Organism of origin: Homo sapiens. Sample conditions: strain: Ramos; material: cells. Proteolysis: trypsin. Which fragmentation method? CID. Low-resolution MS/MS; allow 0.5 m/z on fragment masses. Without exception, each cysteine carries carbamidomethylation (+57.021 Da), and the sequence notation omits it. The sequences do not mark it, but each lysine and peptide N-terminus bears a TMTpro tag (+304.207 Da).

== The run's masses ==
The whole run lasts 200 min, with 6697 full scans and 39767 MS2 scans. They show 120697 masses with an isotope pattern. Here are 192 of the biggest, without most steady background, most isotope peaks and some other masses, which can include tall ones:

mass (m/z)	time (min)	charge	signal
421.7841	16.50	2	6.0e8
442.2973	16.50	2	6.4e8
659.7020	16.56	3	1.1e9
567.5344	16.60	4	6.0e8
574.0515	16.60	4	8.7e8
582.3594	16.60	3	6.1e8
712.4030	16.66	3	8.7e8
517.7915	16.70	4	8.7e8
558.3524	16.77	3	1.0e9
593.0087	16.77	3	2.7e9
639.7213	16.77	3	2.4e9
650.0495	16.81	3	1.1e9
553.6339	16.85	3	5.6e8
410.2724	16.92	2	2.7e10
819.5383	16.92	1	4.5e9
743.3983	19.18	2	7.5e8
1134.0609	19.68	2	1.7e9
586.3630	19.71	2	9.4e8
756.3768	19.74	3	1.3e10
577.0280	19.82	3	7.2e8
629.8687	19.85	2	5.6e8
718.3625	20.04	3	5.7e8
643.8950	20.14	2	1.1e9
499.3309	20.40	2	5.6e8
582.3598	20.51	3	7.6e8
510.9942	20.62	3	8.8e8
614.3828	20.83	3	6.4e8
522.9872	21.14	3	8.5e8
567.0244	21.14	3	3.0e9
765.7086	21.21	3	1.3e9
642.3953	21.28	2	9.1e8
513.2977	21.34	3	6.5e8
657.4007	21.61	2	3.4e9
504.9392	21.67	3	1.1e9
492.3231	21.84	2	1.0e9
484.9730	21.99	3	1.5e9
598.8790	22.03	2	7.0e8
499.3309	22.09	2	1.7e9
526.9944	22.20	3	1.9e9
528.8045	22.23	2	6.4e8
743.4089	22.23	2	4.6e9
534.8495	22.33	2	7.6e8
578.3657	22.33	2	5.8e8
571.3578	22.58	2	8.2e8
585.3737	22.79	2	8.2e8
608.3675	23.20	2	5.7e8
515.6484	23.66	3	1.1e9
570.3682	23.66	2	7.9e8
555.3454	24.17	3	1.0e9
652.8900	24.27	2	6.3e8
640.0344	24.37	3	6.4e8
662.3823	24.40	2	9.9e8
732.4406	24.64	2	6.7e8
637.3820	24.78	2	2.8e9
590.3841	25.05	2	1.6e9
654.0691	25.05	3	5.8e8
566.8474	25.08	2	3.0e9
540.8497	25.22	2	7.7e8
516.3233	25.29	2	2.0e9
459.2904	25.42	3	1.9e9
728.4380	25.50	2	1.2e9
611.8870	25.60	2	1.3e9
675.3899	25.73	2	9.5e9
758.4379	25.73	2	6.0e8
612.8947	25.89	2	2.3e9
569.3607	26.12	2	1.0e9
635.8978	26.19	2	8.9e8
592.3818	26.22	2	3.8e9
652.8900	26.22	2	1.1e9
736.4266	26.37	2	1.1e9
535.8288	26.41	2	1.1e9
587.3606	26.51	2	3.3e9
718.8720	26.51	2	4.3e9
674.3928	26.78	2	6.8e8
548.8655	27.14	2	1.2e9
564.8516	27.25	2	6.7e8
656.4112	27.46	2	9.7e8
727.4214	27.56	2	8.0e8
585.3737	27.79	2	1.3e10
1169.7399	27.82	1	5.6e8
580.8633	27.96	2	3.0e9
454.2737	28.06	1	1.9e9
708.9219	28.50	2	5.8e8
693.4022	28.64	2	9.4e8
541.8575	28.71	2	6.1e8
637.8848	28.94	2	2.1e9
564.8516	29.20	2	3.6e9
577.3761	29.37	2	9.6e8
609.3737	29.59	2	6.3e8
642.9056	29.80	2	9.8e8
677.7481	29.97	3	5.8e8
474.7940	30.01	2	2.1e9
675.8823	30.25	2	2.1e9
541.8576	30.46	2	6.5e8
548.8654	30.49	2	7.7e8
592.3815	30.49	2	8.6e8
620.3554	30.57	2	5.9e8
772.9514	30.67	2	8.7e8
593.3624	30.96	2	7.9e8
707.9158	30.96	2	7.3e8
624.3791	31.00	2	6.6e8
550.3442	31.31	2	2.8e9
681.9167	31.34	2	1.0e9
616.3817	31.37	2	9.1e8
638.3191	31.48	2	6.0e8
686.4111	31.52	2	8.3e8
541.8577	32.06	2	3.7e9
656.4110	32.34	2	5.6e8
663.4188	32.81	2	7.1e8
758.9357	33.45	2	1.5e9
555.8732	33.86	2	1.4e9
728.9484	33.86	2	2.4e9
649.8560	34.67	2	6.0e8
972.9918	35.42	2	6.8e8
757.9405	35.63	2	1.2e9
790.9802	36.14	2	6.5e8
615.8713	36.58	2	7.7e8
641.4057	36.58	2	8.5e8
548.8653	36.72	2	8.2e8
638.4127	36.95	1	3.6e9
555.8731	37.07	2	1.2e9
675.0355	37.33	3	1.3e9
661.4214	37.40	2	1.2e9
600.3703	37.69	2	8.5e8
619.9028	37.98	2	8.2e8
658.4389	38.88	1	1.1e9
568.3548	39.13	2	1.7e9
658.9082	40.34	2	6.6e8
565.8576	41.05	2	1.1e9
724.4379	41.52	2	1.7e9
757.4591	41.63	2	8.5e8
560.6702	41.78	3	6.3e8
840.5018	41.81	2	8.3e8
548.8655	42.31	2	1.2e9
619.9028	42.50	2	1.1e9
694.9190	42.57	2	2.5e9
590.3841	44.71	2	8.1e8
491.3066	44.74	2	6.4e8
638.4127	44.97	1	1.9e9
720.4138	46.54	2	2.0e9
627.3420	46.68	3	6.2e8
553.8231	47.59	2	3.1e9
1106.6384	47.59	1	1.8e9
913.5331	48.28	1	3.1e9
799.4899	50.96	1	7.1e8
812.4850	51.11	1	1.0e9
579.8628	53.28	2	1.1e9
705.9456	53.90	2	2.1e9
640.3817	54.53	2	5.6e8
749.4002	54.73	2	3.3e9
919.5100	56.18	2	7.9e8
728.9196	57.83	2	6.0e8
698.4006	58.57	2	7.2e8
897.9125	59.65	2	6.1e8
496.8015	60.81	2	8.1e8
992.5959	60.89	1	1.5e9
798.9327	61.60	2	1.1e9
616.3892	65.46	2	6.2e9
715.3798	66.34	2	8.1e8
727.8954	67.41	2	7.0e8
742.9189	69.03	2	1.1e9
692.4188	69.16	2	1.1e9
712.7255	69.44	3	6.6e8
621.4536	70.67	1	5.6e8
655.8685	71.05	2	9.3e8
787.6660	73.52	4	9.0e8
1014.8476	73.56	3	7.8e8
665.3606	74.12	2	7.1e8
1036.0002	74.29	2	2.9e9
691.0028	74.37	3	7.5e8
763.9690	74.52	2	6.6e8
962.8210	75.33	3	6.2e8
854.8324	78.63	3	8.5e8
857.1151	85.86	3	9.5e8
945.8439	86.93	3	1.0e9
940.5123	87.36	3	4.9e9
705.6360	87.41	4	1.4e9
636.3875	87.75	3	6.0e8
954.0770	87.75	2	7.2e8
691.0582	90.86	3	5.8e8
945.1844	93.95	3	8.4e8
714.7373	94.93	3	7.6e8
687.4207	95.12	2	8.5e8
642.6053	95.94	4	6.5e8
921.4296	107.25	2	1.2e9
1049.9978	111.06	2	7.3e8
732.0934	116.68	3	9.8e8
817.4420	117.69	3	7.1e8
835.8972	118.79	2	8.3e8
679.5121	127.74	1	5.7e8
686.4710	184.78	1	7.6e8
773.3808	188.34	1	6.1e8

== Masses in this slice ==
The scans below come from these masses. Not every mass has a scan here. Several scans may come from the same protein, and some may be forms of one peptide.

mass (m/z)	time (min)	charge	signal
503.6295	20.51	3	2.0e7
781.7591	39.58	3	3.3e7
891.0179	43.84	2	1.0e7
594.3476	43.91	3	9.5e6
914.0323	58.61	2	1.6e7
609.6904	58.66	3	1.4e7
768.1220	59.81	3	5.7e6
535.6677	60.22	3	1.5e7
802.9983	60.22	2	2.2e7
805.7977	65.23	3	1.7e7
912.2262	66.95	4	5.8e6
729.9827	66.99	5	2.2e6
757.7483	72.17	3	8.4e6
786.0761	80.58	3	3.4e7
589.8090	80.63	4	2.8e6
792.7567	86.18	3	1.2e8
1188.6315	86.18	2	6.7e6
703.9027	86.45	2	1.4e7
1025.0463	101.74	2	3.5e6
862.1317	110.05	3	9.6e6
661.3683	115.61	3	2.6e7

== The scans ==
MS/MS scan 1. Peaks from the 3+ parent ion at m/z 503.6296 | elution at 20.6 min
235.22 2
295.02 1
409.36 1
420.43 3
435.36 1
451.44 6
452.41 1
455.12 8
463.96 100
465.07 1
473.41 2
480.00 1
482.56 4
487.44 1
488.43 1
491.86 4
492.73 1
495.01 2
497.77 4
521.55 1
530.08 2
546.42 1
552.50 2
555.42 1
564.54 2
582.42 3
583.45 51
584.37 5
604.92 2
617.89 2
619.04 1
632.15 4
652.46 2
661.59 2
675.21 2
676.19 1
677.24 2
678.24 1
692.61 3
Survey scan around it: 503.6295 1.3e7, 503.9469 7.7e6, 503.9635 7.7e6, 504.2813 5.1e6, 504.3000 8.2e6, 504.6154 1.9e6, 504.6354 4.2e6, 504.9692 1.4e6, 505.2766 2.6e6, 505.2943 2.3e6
Ions assigned: y1 +K 451.44; y2 +I 564.54; y3 +Q 692.61; y5^2+ +PH 463.96; b2 +YD 583.45; b5^2+ +PHQ 473.41; b6^2+ +I 530.08; y1 M+1 452.41; b2 M+1 584.37
Rank 1: YDPHQIK
P(correct): 95%
From: Protein WWC3 (WWC3, Q9ULE0)

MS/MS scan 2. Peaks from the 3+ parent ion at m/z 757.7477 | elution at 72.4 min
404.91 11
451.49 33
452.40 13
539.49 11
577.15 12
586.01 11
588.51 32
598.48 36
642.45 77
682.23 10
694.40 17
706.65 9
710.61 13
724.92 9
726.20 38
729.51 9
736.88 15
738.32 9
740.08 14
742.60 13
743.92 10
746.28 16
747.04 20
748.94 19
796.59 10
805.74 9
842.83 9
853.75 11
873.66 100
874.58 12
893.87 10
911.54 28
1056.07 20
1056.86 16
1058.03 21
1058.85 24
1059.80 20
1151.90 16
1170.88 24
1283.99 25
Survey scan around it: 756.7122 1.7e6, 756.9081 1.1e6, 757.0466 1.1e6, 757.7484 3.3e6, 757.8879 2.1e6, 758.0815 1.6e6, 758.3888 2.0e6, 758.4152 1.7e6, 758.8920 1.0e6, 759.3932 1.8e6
Ions assigned: y1 +K 451.49; y2 +H 588.51; b3 +FEL 694.40; b7 1151.90; b11^2+ 842.83
Rank 1: FELAQEEYQQLHK
P(correct): 90%
From: Protein WWC3 (WWC3, Q9ULE0)

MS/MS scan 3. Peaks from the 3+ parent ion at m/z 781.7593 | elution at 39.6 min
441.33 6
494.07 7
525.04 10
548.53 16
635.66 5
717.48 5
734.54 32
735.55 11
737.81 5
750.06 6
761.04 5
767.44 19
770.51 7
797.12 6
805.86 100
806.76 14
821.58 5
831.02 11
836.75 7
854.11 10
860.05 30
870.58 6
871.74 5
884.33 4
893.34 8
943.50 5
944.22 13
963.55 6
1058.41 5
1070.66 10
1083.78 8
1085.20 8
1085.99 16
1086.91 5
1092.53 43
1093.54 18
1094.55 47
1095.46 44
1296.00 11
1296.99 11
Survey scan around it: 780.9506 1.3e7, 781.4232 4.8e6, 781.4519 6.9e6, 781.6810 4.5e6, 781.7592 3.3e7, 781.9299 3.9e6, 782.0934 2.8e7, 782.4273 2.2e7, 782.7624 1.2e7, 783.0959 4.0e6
Ions assigned: y8 870.58; y10 +LS 1070.66; y13 +PAG 1296.00; y16^2+ +ASR 805.86; b4 734.54; b7^2+ +ASR 525.04; b12^2+ 737.81; b14^2+ +PT 836.75; b15^2+ +L 893.34; b19^2+ 1085.20; y4-NH3 441.33; y17-H2O^2+ 854.11; b15-H2O^2+ 884.33; b4 M+1 735.55; y13 M+1 1296.99
Rank 1: NSLDASRPAGLSPTLTPGER
P(correct): 90%
From: Transcription cofactor vestigial-like protein 4 (VGLL4, Q14135)

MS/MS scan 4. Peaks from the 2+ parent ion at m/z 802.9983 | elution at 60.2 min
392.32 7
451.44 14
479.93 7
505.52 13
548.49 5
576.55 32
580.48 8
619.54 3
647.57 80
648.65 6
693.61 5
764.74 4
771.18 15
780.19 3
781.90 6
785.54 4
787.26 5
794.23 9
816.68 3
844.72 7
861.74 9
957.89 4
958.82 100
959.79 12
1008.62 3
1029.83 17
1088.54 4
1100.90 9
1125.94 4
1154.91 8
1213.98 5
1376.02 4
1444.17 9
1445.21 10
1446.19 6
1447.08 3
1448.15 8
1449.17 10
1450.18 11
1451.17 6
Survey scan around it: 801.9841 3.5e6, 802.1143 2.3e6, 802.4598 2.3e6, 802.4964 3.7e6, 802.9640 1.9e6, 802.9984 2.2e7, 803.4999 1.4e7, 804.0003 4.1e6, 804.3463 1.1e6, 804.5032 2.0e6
Ions assigned: y1 +K 451.44; y2 +E 580.48; y3 +L 693.61; y4 +A 764.74; y5 +P 861.74; y6 +P 958.82; y6^2+ 479.93; y7 +A 1029.83; y8 +A 1100.90; y9 +L 1213.98; b1 +S 392.32; b2 +L 505.52; b3 +A 576.55; b4 +A 647.57; b9 1154.91; y5-NH3 844.72; a3 548.49; a4 619.54; prec-H2O^2+ 794.23; b4 M+1 648.65; y6 M+1 959.79
Rank 1: SLAAPPALEK
P(correct): 99%
From: Pleckstrin homology domain-containing family A member 2 (PLEKHA2, Q9HB19)

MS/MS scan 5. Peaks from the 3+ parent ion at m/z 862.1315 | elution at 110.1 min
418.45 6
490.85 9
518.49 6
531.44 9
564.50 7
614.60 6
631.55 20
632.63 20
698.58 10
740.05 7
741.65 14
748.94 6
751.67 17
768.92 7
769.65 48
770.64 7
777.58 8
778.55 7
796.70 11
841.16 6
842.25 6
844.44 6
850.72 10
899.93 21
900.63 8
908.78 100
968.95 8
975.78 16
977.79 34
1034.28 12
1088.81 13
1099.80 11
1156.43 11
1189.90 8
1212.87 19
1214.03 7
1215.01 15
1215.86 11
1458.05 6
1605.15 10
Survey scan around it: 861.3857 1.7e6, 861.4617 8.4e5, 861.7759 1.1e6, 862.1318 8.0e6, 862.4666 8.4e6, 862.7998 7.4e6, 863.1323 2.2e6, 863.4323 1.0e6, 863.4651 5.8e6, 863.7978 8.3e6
Ions assigned: none made
Rank 1: unidentified

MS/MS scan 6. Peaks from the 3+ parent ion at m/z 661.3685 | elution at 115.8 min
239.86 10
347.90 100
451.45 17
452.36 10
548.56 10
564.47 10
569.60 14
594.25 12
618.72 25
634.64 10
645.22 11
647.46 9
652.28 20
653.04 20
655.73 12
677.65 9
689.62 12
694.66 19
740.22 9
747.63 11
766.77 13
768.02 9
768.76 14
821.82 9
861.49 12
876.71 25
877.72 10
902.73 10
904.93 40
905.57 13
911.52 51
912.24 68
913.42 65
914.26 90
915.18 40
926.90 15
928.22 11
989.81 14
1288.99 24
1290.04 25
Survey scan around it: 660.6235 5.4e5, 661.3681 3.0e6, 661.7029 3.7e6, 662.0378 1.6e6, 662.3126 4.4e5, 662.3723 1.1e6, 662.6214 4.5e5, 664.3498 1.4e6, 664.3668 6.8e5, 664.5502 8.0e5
Ions assigned: y3^2+ +FRR 239.86; y5 +SE 694.66; y5^2+ 347.90; b4 747.63; b5 +E 876.71; b6 +L 989.81; b9 +LAD 1288.99; b9^2+ 645.22; b13^2+ 904.93; y5-NH3 677.65; y10^2+ or b3 618.72; prec-H2O^3+ 655.73; b5 M+1 877.72
Rank 1: TIVEELLADSEFRR
P(correct): 99%
From: Deoxynucleotidyltransferase terminal-interacting protein 2 (DNTTIP2, Q5QJE6)

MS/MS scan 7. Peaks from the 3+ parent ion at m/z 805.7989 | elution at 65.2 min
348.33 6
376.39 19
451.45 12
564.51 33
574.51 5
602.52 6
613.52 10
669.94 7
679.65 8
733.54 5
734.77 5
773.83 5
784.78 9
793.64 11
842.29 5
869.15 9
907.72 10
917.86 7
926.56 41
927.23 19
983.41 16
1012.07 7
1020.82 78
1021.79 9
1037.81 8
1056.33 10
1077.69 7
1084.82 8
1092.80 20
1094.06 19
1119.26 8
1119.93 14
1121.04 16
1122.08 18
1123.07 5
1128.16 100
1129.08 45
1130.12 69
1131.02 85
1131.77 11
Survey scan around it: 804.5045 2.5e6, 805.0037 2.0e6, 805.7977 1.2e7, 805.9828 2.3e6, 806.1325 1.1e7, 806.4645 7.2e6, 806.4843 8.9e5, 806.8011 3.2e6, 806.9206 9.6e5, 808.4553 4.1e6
Ions assigned: y1 +K 451.45; y2 +L 564.51; y3 +D 679.65; y4 +N 793.64; y5^2+ +K 613.52; y6^2+ +L 669.94; y7^2+ +E 734.77; y9^2+ +TN 842.29; y10^2+ +M 907.72; y12^2+ +PE 1020.82; b1 +A 376.39; b3 +PE 602.52; b4 +M 733.54; b7 +TNE 1077.69; b10^2+ +LKN 869.15; b11^2+ +D 926.56; b12^2+ +L 983.41; a1 348.33; a3 574.51
Rank 1: APEMTNELKNDLK
P(correct): 99%
From: Deoxynucleotidyltransferase terminal-interacting protein 2 (DNTTIP2, Q5QJE6)

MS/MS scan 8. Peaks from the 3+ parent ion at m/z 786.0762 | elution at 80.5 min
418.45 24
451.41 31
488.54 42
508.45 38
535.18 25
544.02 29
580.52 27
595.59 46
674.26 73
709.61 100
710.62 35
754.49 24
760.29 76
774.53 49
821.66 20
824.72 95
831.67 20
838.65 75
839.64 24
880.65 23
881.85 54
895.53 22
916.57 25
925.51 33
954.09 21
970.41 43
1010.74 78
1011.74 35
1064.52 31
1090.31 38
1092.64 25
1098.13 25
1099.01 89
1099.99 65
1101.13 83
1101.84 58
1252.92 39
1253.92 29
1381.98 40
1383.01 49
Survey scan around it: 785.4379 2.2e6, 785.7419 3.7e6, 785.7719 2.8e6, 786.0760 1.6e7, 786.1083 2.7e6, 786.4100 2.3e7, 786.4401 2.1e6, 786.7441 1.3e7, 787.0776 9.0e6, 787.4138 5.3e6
Ions assigned: y1 +K 451.41; y2 +G 508.45; y3 +S 595.59; y4 +N 709.61; y5 +E 838.65; y9^2+ 674.26; y14^2+ 970.41; b1 +I 418.45; b5 895.53; b6 +D 1010.74; b8 +IE 1252.92; b9 +E 1381.98; b10^2+ +H 760.29; b11^2+ +E 824.72; b12^2+ +N 881.85; y5-NH3 821.66; y7-H2O^2+ 544.02; a4 754.49; y4 M+1 710.62; y5 M+1 839.64; b6 M+1 1011.74; b8 M+1 1253.92
Rank 1: ICGFLDIEEHENSGK
P(correct): 99%
From: Pleckstrin homology domain-containing family A member 2 (PLEKHA2, Q9HB19)

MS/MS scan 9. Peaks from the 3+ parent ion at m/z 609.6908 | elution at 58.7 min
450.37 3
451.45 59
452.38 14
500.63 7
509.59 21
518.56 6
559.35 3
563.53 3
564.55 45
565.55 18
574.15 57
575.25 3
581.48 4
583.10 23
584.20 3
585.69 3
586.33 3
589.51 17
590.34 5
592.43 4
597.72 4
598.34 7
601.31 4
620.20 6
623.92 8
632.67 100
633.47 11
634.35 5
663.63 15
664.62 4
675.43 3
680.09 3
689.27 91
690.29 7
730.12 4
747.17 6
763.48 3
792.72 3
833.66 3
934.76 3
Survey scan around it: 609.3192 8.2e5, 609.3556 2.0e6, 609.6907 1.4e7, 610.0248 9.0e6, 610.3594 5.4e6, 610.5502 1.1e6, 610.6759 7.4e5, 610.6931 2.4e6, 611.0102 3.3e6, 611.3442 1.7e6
Ions assigned: y1 +K 451.45; y2 +L 564.55; y3 +V 663.63; y4 +E 792.72; y8^2+ 620.20; b4 589.51; b6 +PM(+15.99) 833.66; b7 +T 934.76; b9^2+ +TE 583.10; b10^2+ +V 632.67; b11^2+ +L 689.27; b8-H2O^2+ 509.59; b9-H2O^2+ 574.15; y1 M+1 452.38; y2 M+1 565.55; b4 M+1 590.34; y3 M+1 664.62
Rank 1: GGGLPM(+15.99)TTEVLK
P(correct): 99%
From: Pleckstrin homology domain-containing family A member 2 (PLEKHA2, Q9HB19)

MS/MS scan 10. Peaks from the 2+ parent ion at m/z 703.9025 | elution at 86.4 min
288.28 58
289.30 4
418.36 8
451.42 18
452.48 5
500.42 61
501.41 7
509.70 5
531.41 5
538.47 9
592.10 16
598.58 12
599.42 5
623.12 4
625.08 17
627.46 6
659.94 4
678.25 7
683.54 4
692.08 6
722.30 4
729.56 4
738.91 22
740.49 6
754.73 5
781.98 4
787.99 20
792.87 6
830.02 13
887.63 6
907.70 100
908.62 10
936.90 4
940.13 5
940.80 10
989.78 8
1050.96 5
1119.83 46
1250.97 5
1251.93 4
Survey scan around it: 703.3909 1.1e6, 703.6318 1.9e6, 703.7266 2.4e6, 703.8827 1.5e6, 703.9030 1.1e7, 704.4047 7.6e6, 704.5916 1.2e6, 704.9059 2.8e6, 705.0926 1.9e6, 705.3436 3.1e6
Ions assigned: y2 +LR 288.28; y4 +PD 500.42; y6 +ND 729.56; y8 +LF 989.78; b1 +L 418.36; b2 +L 531.41; b5 +FND 907.70; b7 +PD 1119.83; y4 M+1 501.41; b5 M+1 908.62
Rank 1: LLFNDPDLR
P(correct): 98%
From: Ribonuclease 3 (DROSHA, Q9NRR4)

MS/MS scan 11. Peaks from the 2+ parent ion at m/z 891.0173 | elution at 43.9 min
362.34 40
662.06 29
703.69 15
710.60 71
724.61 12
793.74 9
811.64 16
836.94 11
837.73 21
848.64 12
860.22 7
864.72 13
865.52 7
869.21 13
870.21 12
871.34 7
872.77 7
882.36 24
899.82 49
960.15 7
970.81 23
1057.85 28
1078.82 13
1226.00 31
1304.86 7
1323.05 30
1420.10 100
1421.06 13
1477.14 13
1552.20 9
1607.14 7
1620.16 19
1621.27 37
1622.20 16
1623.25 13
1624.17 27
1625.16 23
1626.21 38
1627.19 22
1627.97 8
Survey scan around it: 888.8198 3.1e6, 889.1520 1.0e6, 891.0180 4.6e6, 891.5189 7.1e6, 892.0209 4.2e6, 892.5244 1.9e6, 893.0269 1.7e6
Ions assigned: y7 703.69; y9 +PV 899.82; y10 +A 970.81; y11 +S 1057.85; y13 +PA 1226.00; y14 +P 1323.05; y14^2+ 662.06; y15 +P 1420.10; y15^2+ 710.60; b1 +G 362.34; b5 724.61; b6 +S 811.64; b9 +APV 1078.82; b15 1607.14; y14-H2O 1304.86; b6-H2O 793.74; b7-H2O 864.72; prec-H2O^2+ 882.36; b7-H2O M+1 865.52; y15 M+1 1421.06
Rank 1: GPPPASAPVGGTVTLR
P(correct): 99%
From: Protein WWC3 (WWC3, Q9ULE0)

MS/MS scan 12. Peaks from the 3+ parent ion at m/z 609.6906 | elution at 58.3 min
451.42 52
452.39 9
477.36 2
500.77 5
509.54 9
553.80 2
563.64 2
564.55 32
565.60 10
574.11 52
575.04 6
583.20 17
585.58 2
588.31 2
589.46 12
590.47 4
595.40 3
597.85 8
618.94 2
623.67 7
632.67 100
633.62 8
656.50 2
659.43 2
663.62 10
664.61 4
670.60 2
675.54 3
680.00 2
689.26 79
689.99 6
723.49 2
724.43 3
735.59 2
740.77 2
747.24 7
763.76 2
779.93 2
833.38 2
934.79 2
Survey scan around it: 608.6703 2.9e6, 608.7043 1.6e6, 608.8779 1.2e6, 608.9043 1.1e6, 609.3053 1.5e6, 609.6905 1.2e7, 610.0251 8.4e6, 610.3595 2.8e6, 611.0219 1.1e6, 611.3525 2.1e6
The same precursor as scan 9 and at about the same time. The peaks in common include that scan's b4, b7, b9^2+, b10^2+, b11^2+, y1, y2 and y3.
Ions assigned: y1 +K 451.42; y2 +L 564.55; y3 +V 663.62; b4 589.46; b7 +PM(+15.99)T 934.79; b9^2+ +TE 583.20; b10^2+ +V 632.67; b11^2+ +L 689.26; b8-H2O^2+ 509.54; b9-H2O^2+ 574.11; y1 M+1 452.39; y2 M+1 565.60; b4 M+1 590.47; y3 M+1 664.61
Rank 1: GGGLPM(+15.99)TTEVLK
P(correct): 99%
From: Pleckstrin homology domain-containing family A member 2 (PLEKHA2, Q9HB19)

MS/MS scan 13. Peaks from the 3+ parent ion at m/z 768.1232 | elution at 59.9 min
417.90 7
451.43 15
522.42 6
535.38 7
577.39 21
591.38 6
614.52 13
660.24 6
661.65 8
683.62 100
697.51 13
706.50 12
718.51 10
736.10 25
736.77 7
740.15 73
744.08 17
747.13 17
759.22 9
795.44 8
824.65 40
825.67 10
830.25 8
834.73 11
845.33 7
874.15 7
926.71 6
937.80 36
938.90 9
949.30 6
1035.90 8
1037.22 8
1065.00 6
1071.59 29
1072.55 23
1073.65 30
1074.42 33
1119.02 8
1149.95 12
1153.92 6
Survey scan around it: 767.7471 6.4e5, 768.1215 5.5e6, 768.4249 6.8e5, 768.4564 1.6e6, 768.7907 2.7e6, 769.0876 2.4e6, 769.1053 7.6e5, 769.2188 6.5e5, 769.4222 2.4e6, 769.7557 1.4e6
Ions assigned: y1 +K 451.43; y2 +Y 614.52; y4 +PL 824.65; y5 +I 937.80; y11^2+ 949.30; b2 +TE 535.38; b5 +GKE 1153.92; b5^2+ 577.39; b7^2+ +PD 683.62; b8^2+ +I 740.15; b10^2+ +PL 845.33; b11^2+ +Y 926.71; y4 M+1 825.67; y5 M+1 938.90
Rank 1: TEGKEPDIPLYK
P(correct): 99%
From: Ribonuclease 3 (DROSHA, Q9NRR4)

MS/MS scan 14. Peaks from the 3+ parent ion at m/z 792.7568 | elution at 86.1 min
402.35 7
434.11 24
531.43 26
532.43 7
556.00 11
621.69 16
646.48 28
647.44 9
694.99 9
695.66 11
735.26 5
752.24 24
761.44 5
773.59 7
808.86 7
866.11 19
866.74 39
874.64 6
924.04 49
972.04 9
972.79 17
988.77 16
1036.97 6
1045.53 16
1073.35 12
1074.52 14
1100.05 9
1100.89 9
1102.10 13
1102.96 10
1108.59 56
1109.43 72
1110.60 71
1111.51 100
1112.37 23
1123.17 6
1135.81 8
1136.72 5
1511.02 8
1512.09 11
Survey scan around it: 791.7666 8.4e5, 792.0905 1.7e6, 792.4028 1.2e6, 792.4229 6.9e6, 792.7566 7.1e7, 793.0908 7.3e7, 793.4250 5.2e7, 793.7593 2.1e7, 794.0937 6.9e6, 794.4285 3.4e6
Ions assigned: y3 +NIR 402.35; y4 +E 531.43; y5 +D 646.48; y6 +D 761.44; y7 +L 874.64; y9 +FN 1135.81; y12 +PFM 1511.02; y13^2+ +K 972.04; b2 +EK 866.74; b2^2+ 434.11; b4^2+ +PF 556.00; b5^2+ +M 621.69; b6^2+ +F 694.99; b7^2+ +N 752.24; b8^2+ +L 808.86; b9^2+ +D 866.11; b12^2+ +DEN 1045.53; y4 M+1 532.43; y5 M+1 647.44; y9 M+1 1136.72
Rank 1: EKPFMFNLDDENIR
P(correct): 99%
From: Pleckstrin homology domain-containing family A member 2 (PLEKHA2, Q9HB19)

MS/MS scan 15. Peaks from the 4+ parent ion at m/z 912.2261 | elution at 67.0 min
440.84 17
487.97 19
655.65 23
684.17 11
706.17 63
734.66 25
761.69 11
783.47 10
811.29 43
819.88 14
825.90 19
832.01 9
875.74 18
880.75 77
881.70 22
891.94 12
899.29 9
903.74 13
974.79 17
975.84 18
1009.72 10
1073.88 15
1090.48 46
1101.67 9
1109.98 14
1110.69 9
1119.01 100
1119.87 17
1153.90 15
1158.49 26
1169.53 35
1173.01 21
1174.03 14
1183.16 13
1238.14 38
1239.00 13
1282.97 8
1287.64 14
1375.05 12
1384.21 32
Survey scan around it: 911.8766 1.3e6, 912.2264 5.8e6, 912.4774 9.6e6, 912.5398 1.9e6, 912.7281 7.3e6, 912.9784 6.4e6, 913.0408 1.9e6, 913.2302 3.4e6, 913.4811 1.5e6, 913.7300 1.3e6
Ions assigned: y8 880.75; y9 +E 1009.72; y11 +GS 1153.90; y12 +E 1282.97; y14^2+ +GQ 734.66; y23^2+ 1169.53; b4 761.69; b6 +GG 875.74; b7 +V 974.79; b7^2+ 487.97; b8 +V 1073.88; b9 +V 1173.01; b10^2+ +H 655.65; b13^2+ +TPI 811.29; b16^2+ +SQN 975.84; b19^2+ +GGD 1090.48; b25-H2O^2+ 1375.05; b11^2+ or y13^2+ 706.17; b20-H2O^2+ or y22-H2O^2+ 1109.98; b20^2+ or y22^2+ 1119.01; y8 M+1 881.70; b9 M+1 1174.03
Rank 1: TEIIGGVVVHTPISQNGGDGQEGSEPGSHTILR
P(correct): 99%
From: Pleckstrin homology domain-containing family A member 2 (PLEKHA2, Q9HB19)

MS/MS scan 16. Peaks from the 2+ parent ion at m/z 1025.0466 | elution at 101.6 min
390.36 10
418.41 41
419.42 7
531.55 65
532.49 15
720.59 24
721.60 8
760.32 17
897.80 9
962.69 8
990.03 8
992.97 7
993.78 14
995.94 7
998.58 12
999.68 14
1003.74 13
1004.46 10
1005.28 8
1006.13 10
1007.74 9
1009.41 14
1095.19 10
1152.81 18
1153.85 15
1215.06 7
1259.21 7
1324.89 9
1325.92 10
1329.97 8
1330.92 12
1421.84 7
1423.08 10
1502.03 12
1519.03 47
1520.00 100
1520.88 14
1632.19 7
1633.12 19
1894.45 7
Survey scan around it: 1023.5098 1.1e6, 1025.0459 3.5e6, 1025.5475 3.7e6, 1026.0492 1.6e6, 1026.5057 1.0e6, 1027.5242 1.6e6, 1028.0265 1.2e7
Ions assigned: y6 720.59; y10 1152.81; y12 +GD 1324.89; y13 +P 1421.84; y14 +P 1519.03; y14^2+ 760.32; y15 +L 1632.19; b1 +L 418.41; b2 +L 531.55; b6 897.80; b7 +T 998.58; b9 +SE 1215.06; b10 +D 1329.97; a1 390.36; a12 or y14-NH3 1502.03; b1 M+1 419.42; b2 M+1 532.49; y6 M+1 721.60; y10 M+1 1153.85
Rank 1: LLPPGDTSEDSLFTPR
P(correct): 99%
From: Pleckstrin homology domain-containing family A member 2 (PLEKHA2, Q9HB19)

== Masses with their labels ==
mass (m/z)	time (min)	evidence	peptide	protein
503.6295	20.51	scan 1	YDPHQIK	WWC3
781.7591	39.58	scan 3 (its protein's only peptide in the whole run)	NSLDASRPAGLSPTLTPGER	VGLL4 (rests on one peptide)
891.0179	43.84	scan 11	GPPPASAPVGGTVTLR	WWC3
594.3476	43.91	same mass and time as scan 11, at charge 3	GPPPASAPVGGTVTLR	WWC3
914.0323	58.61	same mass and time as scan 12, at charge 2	GGGLPM(+15.99)TTEVLK	PLEKHA2
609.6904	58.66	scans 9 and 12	GGGLPM(+15.99)TTEVLK	PLEKHA2
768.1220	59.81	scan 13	TEGKEPDIPLYK	DROSHA
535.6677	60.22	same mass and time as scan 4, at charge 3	SLAAPPALEK	PLEKHA2
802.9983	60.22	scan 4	SLAAPPALEK	PLEKHA2
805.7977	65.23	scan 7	APEMTNELKNDLK	DNTTIP2
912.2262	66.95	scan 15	TEIIGGVVVHTPISQNGGDGQEGSEPGSHTILR	PLEKHA2
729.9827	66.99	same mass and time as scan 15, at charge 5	TEIIGGVVVHTPISQNGGDGQEGSEPGSHTILR	PLEKHA2
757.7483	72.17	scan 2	FELAQEEYQQLHK	WWC3
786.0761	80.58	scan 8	ICGFLDIEEHENSGK	PLEKHA2
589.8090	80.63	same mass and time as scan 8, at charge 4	ICGFLDIEEHENSGK	PLEKHA2
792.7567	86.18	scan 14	EKPFMFNLDDENIR	PLEKHA2
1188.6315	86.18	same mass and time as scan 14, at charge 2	EKPFMFNLDDENIR	PLEKHA2
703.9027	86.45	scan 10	LLFNDPDLR	DROSHA
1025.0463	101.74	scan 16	LLPPGDTSEDSLFTPR	PLEKHA2
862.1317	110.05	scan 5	no label	-
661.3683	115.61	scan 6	TIVEELLADSEFRR	DNTTIP2

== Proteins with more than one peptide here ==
- Scans 1, 2 and 11: 3 peptides of Protein WWC3 (WWC3, Q9ULE0). These scans cover residues 174-186, 208-214 and 657-672 of its 1216 residues.
- Scans 4, 8, 9, 12, 14, 15 and 16: 6 peptides of Pleckstrin homology domain-containing family A member 2 (PLEKHA2, Q9HB19). These scans cover residues 10-24, 119-140, 148-180, 367-382 and 408-421 of its 425 residues.
- Scans 6 and 7: 2 peptides of Deoxynucleotidyltransferase terminal-interacting protein 2 (DNTTIP2, Q5QJE6). These scans cover residues 650-662 and 713-726 of its 756 residues.
- Scans 10 and 13: 2 peptides of Ribonuclease 3 (DROSHA, Q9NRR4). These scans cover residues 1067-1075 and 1274-1285 of its 1374 residues.